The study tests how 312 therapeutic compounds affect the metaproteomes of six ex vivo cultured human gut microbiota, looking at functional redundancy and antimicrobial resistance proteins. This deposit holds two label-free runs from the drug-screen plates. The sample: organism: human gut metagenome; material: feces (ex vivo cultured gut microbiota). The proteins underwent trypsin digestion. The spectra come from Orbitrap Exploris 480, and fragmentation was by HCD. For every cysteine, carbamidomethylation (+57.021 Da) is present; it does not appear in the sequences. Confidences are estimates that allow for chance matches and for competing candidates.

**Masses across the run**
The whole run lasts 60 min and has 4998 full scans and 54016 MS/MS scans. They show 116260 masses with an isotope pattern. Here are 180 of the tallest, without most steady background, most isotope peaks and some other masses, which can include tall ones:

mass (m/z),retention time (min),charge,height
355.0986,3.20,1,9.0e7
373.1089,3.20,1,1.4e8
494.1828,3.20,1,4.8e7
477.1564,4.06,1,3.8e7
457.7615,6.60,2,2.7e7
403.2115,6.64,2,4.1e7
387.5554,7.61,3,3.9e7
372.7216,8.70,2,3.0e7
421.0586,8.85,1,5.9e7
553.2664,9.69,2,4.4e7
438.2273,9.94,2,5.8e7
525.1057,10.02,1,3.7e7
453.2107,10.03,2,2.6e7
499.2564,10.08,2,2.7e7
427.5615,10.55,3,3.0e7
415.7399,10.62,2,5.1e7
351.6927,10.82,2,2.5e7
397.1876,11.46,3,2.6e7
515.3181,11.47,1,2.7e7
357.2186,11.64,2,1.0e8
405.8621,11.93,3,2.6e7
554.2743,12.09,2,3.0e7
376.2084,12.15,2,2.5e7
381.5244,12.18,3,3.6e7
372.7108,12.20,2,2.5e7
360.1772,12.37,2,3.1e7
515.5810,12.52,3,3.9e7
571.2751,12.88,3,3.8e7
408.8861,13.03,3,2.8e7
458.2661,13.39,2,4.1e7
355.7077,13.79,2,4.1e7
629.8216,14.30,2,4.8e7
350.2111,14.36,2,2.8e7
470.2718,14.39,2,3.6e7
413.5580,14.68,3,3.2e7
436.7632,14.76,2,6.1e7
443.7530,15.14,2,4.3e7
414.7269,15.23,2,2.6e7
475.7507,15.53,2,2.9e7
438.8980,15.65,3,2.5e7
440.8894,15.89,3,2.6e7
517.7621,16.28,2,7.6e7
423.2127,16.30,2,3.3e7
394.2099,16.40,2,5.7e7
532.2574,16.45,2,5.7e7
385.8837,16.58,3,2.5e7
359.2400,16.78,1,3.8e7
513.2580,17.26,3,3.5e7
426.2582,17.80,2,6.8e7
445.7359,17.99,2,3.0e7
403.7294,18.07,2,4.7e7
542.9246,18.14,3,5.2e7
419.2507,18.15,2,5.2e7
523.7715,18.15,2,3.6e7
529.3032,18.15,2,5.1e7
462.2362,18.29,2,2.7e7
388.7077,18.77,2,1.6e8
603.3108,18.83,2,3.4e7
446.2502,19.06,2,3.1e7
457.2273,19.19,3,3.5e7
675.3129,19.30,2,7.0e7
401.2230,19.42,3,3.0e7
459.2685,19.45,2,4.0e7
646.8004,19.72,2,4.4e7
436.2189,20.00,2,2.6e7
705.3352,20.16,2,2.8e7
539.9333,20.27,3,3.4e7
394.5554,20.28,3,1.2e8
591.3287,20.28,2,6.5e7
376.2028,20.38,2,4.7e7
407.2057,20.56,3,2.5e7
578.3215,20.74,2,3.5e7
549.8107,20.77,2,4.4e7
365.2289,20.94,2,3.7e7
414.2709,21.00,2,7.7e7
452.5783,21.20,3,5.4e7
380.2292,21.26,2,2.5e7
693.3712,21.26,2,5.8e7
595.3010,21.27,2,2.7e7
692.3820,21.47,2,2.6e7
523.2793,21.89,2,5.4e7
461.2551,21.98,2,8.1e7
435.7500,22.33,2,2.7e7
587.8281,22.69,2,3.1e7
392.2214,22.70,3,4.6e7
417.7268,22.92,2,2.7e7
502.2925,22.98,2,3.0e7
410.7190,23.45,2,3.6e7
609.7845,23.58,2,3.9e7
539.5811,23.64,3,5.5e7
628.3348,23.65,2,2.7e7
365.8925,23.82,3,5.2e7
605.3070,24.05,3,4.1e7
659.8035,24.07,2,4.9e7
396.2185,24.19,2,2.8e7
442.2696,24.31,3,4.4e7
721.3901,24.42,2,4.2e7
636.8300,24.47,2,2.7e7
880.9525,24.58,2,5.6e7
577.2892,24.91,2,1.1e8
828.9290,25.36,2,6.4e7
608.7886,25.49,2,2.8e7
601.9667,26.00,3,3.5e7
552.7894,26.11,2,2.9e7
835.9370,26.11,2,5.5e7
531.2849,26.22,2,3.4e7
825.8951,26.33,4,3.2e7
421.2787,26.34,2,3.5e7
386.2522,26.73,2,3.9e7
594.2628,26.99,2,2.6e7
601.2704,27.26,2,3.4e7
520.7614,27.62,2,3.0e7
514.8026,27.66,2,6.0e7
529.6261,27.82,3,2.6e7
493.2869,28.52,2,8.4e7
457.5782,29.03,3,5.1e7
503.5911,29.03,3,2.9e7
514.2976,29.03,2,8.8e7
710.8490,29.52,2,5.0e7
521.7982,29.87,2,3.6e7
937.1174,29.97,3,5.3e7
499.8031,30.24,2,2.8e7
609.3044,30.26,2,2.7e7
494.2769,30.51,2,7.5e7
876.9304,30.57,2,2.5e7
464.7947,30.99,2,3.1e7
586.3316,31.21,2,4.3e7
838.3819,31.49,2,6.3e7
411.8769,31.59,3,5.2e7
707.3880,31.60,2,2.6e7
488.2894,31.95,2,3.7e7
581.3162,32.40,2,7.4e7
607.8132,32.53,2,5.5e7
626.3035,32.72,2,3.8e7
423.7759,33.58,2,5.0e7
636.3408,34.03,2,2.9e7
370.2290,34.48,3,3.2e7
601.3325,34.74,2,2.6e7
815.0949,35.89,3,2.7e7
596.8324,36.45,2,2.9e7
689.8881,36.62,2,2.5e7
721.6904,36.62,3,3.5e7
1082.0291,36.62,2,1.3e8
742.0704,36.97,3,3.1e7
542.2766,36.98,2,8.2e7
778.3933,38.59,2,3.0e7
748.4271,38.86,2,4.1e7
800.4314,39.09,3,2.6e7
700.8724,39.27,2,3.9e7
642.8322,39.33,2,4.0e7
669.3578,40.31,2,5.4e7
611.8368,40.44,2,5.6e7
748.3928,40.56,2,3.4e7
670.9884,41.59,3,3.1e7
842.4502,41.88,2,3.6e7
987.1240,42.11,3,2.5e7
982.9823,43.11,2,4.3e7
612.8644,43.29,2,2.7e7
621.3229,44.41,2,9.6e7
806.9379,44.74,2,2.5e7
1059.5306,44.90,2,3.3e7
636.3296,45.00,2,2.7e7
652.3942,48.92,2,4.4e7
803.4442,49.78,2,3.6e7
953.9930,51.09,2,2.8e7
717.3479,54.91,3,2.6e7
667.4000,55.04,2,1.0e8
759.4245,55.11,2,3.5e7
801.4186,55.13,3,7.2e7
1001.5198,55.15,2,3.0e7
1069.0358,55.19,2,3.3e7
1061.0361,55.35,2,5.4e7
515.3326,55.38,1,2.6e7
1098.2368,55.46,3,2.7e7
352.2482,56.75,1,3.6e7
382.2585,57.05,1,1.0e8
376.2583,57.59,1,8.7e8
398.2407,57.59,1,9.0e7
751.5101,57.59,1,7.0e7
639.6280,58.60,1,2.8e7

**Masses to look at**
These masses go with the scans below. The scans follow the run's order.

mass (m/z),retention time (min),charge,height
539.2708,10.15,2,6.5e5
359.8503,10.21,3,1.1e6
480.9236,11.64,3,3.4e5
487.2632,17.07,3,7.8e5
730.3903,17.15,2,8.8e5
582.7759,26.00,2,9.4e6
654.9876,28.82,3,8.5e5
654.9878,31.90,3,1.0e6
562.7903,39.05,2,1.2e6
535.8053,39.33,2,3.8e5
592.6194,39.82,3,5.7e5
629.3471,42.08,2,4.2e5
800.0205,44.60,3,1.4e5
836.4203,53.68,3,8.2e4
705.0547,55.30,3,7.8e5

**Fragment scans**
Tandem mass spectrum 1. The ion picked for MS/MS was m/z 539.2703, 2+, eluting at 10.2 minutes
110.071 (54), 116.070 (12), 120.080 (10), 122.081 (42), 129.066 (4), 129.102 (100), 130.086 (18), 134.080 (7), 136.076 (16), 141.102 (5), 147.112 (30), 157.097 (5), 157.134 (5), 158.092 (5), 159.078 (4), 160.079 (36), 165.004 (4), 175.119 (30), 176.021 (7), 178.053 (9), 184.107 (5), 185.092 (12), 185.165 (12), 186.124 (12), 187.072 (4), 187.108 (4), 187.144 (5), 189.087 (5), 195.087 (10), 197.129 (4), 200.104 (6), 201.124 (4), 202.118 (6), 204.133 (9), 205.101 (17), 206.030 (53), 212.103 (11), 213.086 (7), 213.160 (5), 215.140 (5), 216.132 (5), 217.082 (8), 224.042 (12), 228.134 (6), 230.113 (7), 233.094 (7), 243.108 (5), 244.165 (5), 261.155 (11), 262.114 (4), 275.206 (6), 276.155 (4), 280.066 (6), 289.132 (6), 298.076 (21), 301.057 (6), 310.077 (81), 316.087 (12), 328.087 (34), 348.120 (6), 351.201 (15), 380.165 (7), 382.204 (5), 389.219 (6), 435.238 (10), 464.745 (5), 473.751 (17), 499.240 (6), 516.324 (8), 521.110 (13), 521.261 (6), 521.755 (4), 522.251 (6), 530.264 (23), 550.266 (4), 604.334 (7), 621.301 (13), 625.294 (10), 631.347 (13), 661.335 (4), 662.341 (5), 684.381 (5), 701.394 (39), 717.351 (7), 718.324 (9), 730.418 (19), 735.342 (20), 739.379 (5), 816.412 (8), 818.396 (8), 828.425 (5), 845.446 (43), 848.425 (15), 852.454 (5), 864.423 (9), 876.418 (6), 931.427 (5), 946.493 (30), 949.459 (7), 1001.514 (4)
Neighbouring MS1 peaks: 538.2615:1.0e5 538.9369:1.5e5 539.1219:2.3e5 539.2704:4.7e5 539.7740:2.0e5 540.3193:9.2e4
First choice: MTDVDRVGGK (almost certain, 99%)
Ions assigned:
- 147.112: y1
- 204.133: y2
- 261.155: y3
- 516.324: y5
- 631.347: y6
- 730.418: y7
- 845.446: y8
- 946.493: y9
- 473.751: y9^2
- 233.094: b2
- 348.120: b3
- 718.324: b6
- 931.427: b9
- 129.102: y1-H2O
- 130.086: y1-NH3
- 186.124: y2-H2O
- 187.108: y2-NH3
- 828.425: y8-NH3
- 464.745: y9-H2O^2
- 205.101: a2
- 530.264: precursor-H2O^2

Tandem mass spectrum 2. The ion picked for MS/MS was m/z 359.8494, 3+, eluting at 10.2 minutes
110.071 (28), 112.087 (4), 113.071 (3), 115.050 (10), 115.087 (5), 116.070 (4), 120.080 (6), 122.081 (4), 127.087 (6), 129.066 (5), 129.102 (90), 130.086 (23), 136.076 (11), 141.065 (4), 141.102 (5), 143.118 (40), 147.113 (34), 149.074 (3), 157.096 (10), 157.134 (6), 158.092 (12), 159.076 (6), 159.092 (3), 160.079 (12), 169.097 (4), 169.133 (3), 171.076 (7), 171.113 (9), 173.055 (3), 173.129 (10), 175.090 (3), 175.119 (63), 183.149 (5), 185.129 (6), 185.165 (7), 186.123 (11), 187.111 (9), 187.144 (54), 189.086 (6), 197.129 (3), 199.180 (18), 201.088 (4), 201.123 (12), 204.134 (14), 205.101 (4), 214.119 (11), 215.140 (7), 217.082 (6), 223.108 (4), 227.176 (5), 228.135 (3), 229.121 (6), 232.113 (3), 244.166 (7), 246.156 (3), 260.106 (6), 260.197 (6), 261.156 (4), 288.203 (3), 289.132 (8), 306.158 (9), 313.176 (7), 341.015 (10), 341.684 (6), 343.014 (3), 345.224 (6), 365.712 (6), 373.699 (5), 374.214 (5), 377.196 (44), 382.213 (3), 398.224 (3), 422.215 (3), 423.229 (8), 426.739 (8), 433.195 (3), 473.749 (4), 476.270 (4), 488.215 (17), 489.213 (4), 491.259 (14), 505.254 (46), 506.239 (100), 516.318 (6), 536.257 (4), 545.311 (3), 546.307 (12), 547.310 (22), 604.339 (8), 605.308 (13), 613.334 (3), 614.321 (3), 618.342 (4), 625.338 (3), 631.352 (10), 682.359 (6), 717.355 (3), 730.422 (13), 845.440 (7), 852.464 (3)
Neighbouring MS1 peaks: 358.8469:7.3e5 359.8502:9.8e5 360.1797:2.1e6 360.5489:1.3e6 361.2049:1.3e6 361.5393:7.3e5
Same neutral mass as scan 1, in a different charge state and at about the same time. The peaks in common include scan 1's y1, y2, y3, y5, y6, y7, y8 and y9^2.
First choice: MTDVDRVGGK (highly likely, 90%)
Ions assigned:
- 147.113: y1
- 204.134: y2
- 261.156: y3
- 516.318: y5
- 631.352: y6
- 730.422: y7
- 365.712: y7^2
- 845.440: y8
- 423.229: y8^2
- 473.749: y9^2
- 129.102: y1-H2O
- 130.086: y1-NH3
- 186.123: y2-H2O
- 187.111: y2-NH3
- 613.334: y6-H2O
- 614.321: y6-NH3
- 205.101: a2
- 112.087: imm R-NH3

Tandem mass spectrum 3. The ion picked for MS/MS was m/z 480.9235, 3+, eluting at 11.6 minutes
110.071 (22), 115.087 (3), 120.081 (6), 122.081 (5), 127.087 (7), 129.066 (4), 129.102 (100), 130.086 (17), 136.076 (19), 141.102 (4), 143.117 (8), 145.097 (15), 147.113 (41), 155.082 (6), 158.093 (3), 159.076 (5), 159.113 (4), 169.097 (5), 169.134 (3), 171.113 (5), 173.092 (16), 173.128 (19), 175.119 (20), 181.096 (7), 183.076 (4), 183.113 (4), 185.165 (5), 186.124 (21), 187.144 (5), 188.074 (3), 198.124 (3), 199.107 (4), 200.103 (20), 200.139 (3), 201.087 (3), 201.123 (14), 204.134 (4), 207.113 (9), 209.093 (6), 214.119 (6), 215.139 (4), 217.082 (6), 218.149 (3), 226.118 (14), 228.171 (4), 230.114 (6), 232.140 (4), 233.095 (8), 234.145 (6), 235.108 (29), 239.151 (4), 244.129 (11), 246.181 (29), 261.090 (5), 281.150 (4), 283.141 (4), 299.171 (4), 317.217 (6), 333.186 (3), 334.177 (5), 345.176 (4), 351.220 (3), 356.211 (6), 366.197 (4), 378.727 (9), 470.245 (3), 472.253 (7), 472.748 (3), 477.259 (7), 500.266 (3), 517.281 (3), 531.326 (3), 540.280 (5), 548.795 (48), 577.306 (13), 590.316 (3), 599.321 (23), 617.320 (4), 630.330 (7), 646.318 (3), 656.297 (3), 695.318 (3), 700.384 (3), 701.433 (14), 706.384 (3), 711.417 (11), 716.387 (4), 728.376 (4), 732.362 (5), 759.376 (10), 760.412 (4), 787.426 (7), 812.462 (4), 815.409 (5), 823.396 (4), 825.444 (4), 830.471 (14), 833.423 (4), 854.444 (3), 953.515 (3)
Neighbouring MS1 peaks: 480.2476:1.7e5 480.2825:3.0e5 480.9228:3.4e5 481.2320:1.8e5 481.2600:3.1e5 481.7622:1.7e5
First choice: DKTPQDTIRNPR (highly likely, 90%)
Ions assigned:
- 175.119: y1
- 378.727: y6^2
- 500.266: y8^2
- 548.795: y9^2
- 599.321: y10^2
- 244.129: b2
- 345.176: b3
- 173.092: b3^2
- 158.093: y1-NH3
- 854.444: y7-NH3
- 540.280: y9-NH3^2
- 590.316: y10-H2O^2
- 226.118: b2-H2O

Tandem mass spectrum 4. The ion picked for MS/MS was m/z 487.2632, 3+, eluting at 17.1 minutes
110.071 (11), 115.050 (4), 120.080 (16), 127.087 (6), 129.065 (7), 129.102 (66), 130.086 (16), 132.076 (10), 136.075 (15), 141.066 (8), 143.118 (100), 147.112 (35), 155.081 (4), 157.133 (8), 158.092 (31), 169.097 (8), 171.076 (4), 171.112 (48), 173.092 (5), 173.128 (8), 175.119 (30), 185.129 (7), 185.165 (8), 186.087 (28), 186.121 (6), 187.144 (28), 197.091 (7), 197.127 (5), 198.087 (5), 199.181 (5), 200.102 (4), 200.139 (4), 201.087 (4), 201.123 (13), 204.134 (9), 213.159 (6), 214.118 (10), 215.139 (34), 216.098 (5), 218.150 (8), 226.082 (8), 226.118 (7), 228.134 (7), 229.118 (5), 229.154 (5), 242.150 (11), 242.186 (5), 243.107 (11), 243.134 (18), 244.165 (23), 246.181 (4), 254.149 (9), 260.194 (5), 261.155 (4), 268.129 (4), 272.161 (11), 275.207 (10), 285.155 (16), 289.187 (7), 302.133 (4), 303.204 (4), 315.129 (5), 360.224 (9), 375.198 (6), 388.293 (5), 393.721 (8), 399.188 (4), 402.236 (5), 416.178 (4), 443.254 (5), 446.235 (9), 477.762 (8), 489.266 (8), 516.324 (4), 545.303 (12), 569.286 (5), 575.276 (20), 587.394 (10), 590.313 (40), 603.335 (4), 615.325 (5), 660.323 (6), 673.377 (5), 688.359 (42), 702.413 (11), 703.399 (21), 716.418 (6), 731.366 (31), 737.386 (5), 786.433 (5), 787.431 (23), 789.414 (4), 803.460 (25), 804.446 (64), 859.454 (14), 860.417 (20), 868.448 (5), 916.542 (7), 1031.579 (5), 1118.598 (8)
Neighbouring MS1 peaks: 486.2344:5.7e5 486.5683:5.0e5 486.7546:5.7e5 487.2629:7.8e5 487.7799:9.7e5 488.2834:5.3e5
First choice: VNQSDITDAQIKK (highly likely, 90%)
Ions assigned:
- 147.112: y1
- 275.207: y2
- 388.293: y3
- 587.394: y5
- 702.413: y6
- 803.460: y7
- 402.236: y7^2
- 916.542: y8
- 1031.579: y9
- 1118.598: y10
- 214.118: b2
- 129.102: y1-H2O
- 130.086: y1-NH3
- 786.433: y7-NH3
- 393.721: y7-NH3^2
- 615.325: y11-NH3^2
- 197.091: b2-NH3
- 186.121: a2
Probably co-isolated: AVTLTEAAAK [z=2] - b2 171.112, y2 218.150, b3 272.161, y3 289.187, y4 360.224, y5 489.266, y6 590.313, y7 703.399, y8 804.446

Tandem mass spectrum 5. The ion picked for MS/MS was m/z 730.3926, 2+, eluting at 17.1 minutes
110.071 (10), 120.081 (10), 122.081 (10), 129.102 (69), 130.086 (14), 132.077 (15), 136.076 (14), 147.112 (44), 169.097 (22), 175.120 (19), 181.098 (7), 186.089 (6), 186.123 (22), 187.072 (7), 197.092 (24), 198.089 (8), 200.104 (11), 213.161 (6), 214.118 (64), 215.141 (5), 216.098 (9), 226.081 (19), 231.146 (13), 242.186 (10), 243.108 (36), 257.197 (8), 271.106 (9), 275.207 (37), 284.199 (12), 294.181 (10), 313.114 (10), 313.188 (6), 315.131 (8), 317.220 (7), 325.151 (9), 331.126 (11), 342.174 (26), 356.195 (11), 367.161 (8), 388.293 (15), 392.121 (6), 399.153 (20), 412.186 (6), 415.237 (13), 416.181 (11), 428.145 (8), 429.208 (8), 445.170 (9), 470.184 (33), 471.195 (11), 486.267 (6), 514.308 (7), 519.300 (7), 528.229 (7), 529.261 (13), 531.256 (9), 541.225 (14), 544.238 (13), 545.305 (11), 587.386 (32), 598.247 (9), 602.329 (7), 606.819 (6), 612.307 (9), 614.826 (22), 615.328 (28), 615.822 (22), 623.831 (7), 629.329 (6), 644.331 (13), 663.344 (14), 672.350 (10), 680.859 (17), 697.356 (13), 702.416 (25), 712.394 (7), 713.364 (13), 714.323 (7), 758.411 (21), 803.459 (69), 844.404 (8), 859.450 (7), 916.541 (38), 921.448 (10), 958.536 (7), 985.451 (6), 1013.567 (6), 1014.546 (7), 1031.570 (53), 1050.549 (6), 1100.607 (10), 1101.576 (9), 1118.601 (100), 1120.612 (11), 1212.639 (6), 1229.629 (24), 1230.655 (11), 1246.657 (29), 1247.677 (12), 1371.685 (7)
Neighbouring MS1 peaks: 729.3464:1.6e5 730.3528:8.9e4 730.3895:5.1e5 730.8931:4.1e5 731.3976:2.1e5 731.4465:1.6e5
The same neutral mass as scan 4, at another charge and at about the same time. The peaks in common include scan 4's y2, y3, y5, y6, y7, y8, y9 and y10.
First choice: VNQSDITDAQIKK (almost certain, 99%)
Ions assigned:
- 147.112: y1
- 275.207: y2
- 388.293: y3
- 587.386: y5
- 702.416: y6
- 803.459: y7
- 916.541: y8
- 1031.570: y9
- 1118.601: y10
- 1246.657: y11
- 623.831: y11^2
- 680.859: y12^2
- 214.118: b2
- 342.174: b3
- 429.208: b4
- 544.238: b5
- 129.102: y1-H2O
- 130.086: y1-NH3
- 257.197: y2-H2O
- 1013.567: y9-H2O
- 1014.546: y9-NH3
- 1100.607: y10-H2O
- 1101.576: y10-NH3
- 1229.629: y11-NH3
- 614.826: y11-H2O^2
- 615.328: y11-NH3^2
- 672.350: y12-NH3^2
- 197.092: b2-NH3
- 325.151: b3-NH3
- 412.186: b4-NH3
- 186.123: a2
- 187.072: internal DA
- 200.104: internal AQ
- 216.098: internal QS
- 242.186: internal IK
- 243.108: internal NQ
- 313.114: internal QSD-H2O
- 313.188: internal AQI
- 315.131: internal DAQ
- 331.126: internal QSD

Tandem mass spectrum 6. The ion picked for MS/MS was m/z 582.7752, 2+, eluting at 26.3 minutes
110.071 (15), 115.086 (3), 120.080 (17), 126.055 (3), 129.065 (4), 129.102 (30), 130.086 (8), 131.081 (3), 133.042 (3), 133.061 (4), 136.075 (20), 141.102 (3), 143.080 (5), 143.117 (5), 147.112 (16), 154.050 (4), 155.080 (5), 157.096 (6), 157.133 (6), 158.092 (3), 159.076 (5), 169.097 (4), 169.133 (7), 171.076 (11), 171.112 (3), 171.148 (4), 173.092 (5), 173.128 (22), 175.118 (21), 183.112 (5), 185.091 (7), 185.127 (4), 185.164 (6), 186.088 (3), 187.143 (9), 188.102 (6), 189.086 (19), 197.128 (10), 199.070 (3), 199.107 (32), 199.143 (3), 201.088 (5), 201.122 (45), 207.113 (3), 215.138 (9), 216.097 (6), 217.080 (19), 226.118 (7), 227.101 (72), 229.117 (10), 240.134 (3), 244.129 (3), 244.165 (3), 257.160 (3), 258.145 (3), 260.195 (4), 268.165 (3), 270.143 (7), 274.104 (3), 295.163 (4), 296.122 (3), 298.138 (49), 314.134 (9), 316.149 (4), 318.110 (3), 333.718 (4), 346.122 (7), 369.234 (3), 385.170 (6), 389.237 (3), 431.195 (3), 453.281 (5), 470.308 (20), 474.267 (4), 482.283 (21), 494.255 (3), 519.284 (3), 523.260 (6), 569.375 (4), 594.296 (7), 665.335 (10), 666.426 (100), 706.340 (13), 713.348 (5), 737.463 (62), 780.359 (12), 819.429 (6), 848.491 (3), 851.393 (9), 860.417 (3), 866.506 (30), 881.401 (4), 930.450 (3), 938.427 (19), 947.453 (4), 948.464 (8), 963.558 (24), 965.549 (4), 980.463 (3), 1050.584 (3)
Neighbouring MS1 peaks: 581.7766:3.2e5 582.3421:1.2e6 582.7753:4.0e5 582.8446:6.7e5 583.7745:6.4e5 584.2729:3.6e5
First choice: SEEIGMELEK (more likely than not, 80%) / another sequence or form (less likely, 20%)
Ions assigned:
- 147.112: y1
- 389.237: y3
- 706.340: y6
- 819.429: y7
- 948.464: y8
- 217.080: b2
- 346.122: b3
- 129.102: y1-H2O
- 130.086: y1-NH3
- 258.145: y2-H2O
- 930.450: y8-H2O
- 199.070: b2-H2O
- 189.086: a2

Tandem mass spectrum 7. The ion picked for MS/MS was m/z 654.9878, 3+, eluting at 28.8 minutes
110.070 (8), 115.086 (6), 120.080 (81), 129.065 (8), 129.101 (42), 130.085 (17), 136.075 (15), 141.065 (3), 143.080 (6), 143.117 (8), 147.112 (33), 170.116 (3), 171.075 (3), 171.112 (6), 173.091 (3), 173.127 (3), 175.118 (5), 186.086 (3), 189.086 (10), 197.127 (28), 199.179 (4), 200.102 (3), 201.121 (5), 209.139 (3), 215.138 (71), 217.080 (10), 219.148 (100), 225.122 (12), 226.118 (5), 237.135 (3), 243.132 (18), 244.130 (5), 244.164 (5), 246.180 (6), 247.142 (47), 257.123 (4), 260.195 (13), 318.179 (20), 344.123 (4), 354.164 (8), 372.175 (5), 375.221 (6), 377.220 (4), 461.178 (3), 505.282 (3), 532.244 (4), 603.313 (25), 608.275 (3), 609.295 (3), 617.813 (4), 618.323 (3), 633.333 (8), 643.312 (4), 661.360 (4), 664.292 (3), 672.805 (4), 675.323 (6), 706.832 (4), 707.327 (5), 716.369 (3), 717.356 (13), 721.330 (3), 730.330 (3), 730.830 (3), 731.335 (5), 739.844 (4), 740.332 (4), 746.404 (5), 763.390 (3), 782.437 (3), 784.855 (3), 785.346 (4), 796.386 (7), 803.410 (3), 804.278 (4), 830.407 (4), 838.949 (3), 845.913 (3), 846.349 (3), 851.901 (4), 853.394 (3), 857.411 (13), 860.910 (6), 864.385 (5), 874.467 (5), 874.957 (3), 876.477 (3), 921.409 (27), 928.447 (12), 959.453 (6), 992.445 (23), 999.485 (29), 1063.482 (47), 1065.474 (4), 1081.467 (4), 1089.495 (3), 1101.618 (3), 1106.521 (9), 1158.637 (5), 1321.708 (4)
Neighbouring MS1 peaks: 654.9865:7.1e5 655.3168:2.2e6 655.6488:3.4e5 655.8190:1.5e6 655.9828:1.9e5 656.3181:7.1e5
First choice: EIELEDPFEN(deam)MGAQLVK (more likely than not, 80%) / EIELEDPFENMGAQ(deam)LVK (less likely, 5%) / another sequence or form (less likely, 15%)
Ions assigned for the first candidate:
- 147.112: y1
- 246.180: y2
- 244.164: y4^2
- 617.813: y11^2
- 675.323: y12^2
- 739.844: y13^2
- 796.386: y14^2
- 860.910: y15^2
- 243.132: b2
- 372.175: b3
- 129.101: y1-H2O
- 130.085: y1-NH3
- 609.295: y11-NH3^2
- 730.830: y13-H2O^2
- 731.335: y13-NH3^2
- 851.901: y15-H2O^2
- 225.122: b2-H2O
- 354.164: b3-H2O
- 215.138: a2
- 257.123: internal GAQ
- 120.080: imm F

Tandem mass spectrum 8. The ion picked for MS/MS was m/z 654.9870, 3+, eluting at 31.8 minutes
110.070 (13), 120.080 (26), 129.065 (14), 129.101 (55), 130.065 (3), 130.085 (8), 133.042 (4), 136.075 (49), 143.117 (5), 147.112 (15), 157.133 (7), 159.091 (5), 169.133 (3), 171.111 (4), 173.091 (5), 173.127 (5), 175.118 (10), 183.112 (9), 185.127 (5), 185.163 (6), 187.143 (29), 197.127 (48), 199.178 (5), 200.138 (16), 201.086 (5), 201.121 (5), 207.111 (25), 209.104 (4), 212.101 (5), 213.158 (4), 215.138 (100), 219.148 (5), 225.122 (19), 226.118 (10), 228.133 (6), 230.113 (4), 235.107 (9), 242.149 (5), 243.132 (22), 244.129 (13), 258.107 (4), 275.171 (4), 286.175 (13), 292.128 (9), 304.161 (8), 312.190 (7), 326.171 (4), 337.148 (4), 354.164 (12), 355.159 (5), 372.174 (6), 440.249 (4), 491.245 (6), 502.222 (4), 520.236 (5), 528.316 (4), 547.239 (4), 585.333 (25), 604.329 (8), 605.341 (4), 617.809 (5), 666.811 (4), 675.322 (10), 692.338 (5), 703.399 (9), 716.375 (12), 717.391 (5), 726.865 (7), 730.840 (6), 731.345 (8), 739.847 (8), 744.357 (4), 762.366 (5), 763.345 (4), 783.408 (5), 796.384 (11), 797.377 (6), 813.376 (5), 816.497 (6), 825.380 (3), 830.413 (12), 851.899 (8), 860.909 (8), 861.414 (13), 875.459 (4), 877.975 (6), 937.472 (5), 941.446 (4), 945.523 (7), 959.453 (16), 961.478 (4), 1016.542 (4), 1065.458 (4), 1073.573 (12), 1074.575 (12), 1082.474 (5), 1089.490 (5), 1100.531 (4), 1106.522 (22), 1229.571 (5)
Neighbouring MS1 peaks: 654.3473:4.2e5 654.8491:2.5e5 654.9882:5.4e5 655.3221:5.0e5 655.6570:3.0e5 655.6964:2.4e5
First choice: EIELEDPFEN(deam)MGAQLVK (about even, 40%) / EIELEDPFENMGAQ(deam)LVK (less likely, 10%) / another sequence or form (about even, 50%)
Ions assigned for the first candidate:
- 147.112: y1
- 617.809: y11^2
- 675.322: y12^2
- 739.847: y13^2
- 796.384: y14^2
- 860.909: y15^2
- 243.132: b2
- 372.174: b3
- 129.101: y1-H2O
- 130.085: y1-NH3
- 666.811: y12-NH3^2
- 730.840: y13-H2O^2
- 731.345: y13-NH3^2
- 851.899: y15-H2O^2
- 225.122: b2-H2O
- 354.164: b3-H2O
- 215.138: a2
- 120.080: imm F
- 861.414: y15^2 13C

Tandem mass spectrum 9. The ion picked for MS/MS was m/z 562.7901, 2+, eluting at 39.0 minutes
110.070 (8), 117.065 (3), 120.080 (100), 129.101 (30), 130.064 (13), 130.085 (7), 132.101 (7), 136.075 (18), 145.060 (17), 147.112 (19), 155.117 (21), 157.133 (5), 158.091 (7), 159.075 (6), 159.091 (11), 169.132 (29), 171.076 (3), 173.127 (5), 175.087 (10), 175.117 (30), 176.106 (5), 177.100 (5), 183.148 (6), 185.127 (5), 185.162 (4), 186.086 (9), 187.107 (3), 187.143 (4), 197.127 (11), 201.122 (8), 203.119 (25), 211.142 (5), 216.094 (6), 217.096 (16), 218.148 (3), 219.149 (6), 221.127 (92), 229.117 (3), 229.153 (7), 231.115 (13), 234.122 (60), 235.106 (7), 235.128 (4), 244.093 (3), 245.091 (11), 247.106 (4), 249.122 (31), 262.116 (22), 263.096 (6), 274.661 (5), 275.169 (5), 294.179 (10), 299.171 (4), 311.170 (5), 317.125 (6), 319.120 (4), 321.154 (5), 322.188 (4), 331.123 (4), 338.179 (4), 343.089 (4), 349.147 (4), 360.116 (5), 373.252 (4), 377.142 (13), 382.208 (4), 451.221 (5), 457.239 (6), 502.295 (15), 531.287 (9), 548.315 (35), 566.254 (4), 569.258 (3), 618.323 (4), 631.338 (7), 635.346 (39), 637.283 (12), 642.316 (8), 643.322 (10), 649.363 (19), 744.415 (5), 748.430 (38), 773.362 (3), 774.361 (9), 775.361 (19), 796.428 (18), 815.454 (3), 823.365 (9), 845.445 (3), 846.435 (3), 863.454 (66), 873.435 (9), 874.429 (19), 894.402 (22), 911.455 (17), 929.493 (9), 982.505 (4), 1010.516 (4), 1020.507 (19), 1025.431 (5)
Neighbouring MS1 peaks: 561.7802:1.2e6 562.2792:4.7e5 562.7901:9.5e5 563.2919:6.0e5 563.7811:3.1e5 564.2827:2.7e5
First choice: NFDLSPLYR (almost certain, 99%)
Ions assigned:
- 175.117: y1
- 338.179: y2
- 548.315: y4
- 274.661: y4^2
- 635.346: y5
- 748.430: y6
- 863.454: y7
- 1010.516: y8
- 262.116: b2
- 377.142: b3
- 158.091: y1-NH3
- 321.154: y2-NH3
- 531.287: y4-NH3
- 618.323: y5-NH3
- 845.445: y7-H2O
- 846.435: y7-NH3
- 245.091: b2-NH3
- 360.116: b3-NH3
- 234.122: a2
- 349.147: a3
- 120.080: imm F
- 136.075: imm Y
- 235.128: a2 13C

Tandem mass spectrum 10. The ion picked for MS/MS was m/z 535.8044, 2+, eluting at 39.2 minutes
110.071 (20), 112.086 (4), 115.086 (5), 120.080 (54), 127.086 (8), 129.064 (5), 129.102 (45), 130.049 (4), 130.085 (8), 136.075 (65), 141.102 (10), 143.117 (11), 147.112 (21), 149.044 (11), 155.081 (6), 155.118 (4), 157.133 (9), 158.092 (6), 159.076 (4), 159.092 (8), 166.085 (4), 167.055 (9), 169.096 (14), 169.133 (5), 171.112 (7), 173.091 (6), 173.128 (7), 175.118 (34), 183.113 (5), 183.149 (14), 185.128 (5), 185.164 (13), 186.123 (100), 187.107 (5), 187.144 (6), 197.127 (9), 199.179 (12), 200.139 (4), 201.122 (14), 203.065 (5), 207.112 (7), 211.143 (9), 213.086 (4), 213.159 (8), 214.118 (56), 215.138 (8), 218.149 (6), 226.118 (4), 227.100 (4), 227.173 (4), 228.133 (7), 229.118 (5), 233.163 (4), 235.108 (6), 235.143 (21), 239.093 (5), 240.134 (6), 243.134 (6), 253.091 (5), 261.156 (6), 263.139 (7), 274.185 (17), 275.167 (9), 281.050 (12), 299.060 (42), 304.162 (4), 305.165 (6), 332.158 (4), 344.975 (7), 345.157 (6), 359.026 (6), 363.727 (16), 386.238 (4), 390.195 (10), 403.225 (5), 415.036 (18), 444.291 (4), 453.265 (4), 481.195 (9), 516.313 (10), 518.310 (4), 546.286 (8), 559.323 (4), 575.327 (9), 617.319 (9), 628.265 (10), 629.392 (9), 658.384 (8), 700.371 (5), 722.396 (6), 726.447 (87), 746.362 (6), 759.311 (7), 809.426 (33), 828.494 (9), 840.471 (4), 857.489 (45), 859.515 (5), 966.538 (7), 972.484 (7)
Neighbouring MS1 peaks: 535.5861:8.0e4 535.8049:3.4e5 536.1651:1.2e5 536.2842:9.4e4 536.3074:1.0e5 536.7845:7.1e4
First choice: NVMPLLEVR (almost certain, 99%)
Ions assigned:
- 175.118: y1
- 274.185: y2
- 403.225: y3
- 516.313: y4
- 629.392: y5
- 726.447: y6
- 363.727: y6^2
- 857.489: y7
- 214.118: b2
- 345.157: b3
- 158.092: y1-NH3
- 186.123: a2
- 453.265: internal PLLE
- 112.086: imm R-NH3
Probably co-isolated: DIHDFMVEAGVDGAK [z=3] - y1 147.112, y2 218.149, b2 229.118, y4 390.195, y6 546.286, y7 617.319, b5 628.265, y8 746.362, b6 759.311

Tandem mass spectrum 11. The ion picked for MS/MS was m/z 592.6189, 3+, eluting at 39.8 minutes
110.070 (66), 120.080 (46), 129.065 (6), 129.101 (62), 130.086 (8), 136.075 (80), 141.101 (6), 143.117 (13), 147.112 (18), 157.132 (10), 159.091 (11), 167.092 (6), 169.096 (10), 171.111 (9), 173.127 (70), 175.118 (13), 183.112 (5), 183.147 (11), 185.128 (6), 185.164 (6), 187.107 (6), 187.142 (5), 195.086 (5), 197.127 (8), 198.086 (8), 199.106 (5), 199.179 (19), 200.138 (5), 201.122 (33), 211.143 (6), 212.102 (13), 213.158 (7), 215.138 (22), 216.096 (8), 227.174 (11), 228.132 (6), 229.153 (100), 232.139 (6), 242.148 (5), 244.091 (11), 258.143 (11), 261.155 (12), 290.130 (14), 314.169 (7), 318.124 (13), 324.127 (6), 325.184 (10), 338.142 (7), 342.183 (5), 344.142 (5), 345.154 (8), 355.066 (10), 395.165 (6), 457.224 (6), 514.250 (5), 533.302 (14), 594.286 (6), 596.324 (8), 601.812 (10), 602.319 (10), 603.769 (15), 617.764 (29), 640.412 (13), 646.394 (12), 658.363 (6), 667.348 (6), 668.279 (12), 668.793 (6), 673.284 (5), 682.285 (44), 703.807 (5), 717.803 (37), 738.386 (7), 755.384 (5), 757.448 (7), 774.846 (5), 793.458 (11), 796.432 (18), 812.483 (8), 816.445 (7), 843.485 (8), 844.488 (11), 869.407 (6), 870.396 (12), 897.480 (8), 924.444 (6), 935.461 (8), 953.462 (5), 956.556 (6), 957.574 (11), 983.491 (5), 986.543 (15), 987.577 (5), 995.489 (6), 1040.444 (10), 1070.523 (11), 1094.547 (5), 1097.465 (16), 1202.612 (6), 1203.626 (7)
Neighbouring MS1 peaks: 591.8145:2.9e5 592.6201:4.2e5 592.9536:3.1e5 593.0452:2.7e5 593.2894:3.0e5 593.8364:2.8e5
First choice: KGETFSCMVGHEALPL (more likely than not, 80%) / another sequence or form (less likely, 20%)
Ions assigned:
- 229.153: y2
- 1040.444: b9
- 1097.465: b10
- 617.764: b11^2
- 682.285: b12^2
- 717.803: b13^2
- 211.143: y2-H2O
- 169.096: b2-NH3
- 673.284: b12-H2O^2
- 314.169: internal EAL
- 324.127: internal GHE
- 338.142: internal HEA
- 395.165: internal GHEA
- 110.070: imm H
- 120.080: imm F

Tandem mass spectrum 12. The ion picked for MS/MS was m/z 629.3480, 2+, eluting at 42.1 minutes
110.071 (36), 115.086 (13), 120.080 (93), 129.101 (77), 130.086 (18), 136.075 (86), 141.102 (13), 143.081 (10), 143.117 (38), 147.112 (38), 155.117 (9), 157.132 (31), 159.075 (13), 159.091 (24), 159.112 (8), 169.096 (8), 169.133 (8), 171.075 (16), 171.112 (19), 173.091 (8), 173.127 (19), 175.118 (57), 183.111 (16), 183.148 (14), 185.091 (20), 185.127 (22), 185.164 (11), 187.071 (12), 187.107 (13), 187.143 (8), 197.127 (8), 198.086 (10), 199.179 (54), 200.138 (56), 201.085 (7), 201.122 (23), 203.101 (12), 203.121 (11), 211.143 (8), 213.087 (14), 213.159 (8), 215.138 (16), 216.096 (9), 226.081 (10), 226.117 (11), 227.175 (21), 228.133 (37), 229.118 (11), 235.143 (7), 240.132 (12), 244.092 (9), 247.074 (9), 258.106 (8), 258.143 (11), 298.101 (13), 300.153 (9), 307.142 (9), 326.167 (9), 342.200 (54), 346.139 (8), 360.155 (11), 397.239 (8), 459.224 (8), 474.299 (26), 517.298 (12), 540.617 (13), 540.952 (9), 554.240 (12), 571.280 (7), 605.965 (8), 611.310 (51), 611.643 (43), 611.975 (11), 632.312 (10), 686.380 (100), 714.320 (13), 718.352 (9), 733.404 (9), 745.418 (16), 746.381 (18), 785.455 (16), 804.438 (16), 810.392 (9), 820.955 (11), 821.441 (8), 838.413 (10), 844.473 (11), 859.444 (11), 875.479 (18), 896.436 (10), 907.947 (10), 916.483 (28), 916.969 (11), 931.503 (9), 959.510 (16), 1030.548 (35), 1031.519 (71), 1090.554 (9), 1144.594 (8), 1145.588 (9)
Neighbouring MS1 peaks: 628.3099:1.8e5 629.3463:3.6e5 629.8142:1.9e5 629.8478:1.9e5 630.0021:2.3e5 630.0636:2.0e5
First choice: ILDMVPDIVSR (almost certain, 99%)
Ions assigned:
- 175.118: y1
- 474.299: y4
- 686.380: y6
- 785.455: y7
- 916.483: y8
- 1031.519: y9
- 1144.594: y10
- 227.175: b2
- 342.200: b3
- 199.179: a2
- 326.167: internal PDI
- 346.139: internal DMV
- 360.155: internal LDM
- 459.224: internal LDMV

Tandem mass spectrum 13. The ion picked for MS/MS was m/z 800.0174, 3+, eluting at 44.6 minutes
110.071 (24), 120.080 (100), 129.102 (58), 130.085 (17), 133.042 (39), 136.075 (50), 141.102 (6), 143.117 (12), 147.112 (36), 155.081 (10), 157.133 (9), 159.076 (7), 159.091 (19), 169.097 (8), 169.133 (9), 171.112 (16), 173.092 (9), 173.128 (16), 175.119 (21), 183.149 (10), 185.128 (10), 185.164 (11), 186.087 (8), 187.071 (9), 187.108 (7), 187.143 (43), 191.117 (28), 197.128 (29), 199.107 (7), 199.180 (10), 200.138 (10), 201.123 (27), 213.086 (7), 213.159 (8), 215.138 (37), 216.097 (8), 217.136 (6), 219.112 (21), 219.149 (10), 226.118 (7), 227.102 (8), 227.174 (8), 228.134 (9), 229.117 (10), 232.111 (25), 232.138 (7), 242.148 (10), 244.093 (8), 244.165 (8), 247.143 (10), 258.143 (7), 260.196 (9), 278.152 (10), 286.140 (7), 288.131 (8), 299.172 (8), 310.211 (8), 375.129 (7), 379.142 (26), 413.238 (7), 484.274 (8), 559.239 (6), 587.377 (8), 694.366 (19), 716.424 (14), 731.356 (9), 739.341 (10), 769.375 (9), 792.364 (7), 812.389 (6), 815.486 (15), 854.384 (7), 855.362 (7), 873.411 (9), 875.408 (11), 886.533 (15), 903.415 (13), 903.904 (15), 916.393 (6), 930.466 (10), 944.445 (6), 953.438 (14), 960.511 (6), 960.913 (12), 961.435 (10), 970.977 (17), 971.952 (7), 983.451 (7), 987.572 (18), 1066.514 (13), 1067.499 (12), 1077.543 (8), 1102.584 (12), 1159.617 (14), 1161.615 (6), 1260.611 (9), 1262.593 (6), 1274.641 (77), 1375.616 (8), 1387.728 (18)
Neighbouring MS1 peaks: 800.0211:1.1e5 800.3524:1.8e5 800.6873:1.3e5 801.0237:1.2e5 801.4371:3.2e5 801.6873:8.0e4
First choice: FACVDGPEFDGHLVDFDQAMK (almost certain, 99%)
Ions assigned:
- 147.112: y1
- 278.152: y2
- 739.341: y6
- 854.384: y7
- 953.438: y8
- 1066.514: y9
- 1260.611: y11
- 1375.616: y12
- 903.415: y16^2
- 960.913: y17^2
- 219.112: b2
- 379.142: b3
- 903.904: b16^2
- 129.102: y1-H2O
- 130.085: y1-NH3
- 288.131: y5-NH3^2
- 191.117: a2
- 110.071: imm H
- 120.080: imm F
- 133.042: imm C(cam)

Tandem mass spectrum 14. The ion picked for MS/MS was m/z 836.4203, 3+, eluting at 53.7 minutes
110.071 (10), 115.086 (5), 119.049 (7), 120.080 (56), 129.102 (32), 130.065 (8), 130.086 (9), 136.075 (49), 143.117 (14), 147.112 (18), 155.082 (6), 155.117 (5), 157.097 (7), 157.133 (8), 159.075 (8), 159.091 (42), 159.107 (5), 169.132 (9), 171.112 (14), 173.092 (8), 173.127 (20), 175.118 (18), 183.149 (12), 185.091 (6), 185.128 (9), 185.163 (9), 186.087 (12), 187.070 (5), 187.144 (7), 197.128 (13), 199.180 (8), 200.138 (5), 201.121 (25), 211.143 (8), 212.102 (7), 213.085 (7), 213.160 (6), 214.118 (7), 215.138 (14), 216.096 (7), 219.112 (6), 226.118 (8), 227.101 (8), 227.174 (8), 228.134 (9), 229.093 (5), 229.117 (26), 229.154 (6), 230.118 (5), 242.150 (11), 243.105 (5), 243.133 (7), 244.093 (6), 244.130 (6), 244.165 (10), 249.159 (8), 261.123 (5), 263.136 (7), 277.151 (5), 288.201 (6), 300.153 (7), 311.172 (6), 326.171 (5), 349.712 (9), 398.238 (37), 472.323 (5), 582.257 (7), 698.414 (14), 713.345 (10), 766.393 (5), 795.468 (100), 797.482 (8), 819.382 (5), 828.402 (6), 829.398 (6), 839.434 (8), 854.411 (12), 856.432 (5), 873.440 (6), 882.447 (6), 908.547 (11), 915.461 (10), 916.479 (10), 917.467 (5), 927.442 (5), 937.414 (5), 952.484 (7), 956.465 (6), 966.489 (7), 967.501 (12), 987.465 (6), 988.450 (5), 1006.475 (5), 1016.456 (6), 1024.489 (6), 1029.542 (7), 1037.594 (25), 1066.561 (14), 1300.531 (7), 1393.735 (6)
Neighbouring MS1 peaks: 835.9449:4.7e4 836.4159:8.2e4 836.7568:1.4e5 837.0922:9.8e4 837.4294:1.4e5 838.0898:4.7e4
First choice: GQGEIDLDNWGDAVEIPPEIIAR (highly likely, 90%)
Ions assigned:
- 175.118: y1
- 472.323: y4
- 698.414: y6
- 349.712: y6^2
- 795.468: y7
- 398.238: y7^2
- 908.547: y8
- 1037.594: y9
- 186.087: b2
- 243.105: b3
- 713.345: b7
- 1300.531: b12
- 582.257: b6-H2O
- 244.093: internal GDA
- 300.153: internal GEI
- 159.091: imm W

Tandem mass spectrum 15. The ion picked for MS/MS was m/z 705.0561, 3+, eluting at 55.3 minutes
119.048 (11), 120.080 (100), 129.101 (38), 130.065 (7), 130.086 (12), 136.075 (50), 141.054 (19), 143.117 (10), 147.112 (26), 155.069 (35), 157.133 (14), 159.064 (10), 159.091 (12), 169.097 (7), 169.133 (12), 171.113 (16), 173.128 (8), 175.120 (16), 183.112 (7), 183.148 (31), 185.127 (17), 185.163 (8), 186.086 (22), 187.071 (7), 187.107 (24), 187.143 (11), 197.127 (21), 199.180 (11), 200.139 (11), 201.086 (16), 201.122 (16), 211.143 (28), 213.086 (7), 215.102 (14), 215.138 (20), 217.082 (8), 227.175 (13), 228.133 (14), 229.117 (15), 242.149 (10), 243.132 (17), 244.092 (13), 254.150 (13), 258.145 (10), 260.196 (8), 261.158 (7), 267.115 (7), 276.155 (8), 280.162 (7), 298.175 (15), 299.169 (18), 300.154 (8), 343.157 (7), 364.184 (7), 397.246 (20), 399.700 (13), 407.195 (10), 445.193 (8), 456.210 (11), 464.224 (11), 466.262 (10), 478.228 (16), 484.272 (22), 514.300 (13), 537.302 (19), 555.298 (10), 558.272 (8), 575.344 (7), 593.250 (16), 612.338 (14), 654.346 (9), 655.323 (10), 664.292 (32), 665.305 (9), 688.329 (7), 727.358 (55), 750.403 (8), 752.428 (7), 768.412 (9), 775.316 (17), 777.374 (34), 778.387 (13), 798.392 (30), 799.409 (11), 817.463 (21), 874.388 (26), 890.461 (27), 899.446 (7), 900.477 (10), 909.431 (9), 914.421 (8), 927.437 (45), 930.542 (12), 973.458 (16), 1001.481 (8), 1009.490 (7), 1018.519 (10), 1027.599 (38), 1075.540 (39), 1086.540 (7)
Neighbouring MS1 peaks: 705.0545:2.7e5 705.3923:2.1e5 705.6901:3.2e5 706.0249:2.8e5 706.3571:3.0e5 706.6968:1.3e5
First choice: FGDPETQVVLPLLESDLLK (almost certain, 99%)
Ions assigned:
- 147.112: y1
- 260.196: y2
- 187.143: y3^2
- 575.344: y5
- 817.463: y7
- 930.542: y8
- 1027.599: y9
- 514.300: y9^2
- 775.316: b7
- 874.388: b8
- 973.458: b9
- 1086.540: b10
- 129.101: y1-H2O
- 130.086: y1-NH3
- 120.080: imm F

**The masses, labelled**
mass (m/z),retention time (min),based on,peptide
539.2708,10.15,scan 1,MTDVDRVGGK
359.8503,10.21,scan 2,MTDVDRVGGK
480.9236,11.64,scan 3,DKTPQDTIRNPR
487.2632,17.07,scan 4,VNQSDITDAQIKK
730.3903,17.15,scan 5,VNQSDITDAQIKK
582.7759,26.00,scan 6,SEEIGMELEK (uncertain)
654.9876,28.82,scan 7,EIELEDPFEN(deam)MGAQLVK (site uncertain)
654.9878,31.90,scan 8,EIELEDPFEN(deam)MGAQLVK (only a guess)
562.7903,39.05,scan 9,NFDLSPLYR
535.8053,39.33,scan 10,NVMPLLEVR
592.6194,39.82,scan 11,KGETFSCMVGHEALPL (uncertain)
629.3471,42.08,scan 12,ILDMVPDIVSR
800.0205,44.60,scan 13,FACVDGPEFDGHLVDFDQAMK
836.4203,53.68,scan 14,GQGEIDLDNWGDAVEIPPEIIAR
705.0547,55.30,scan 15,FGDPETQVVLPLLESDLLK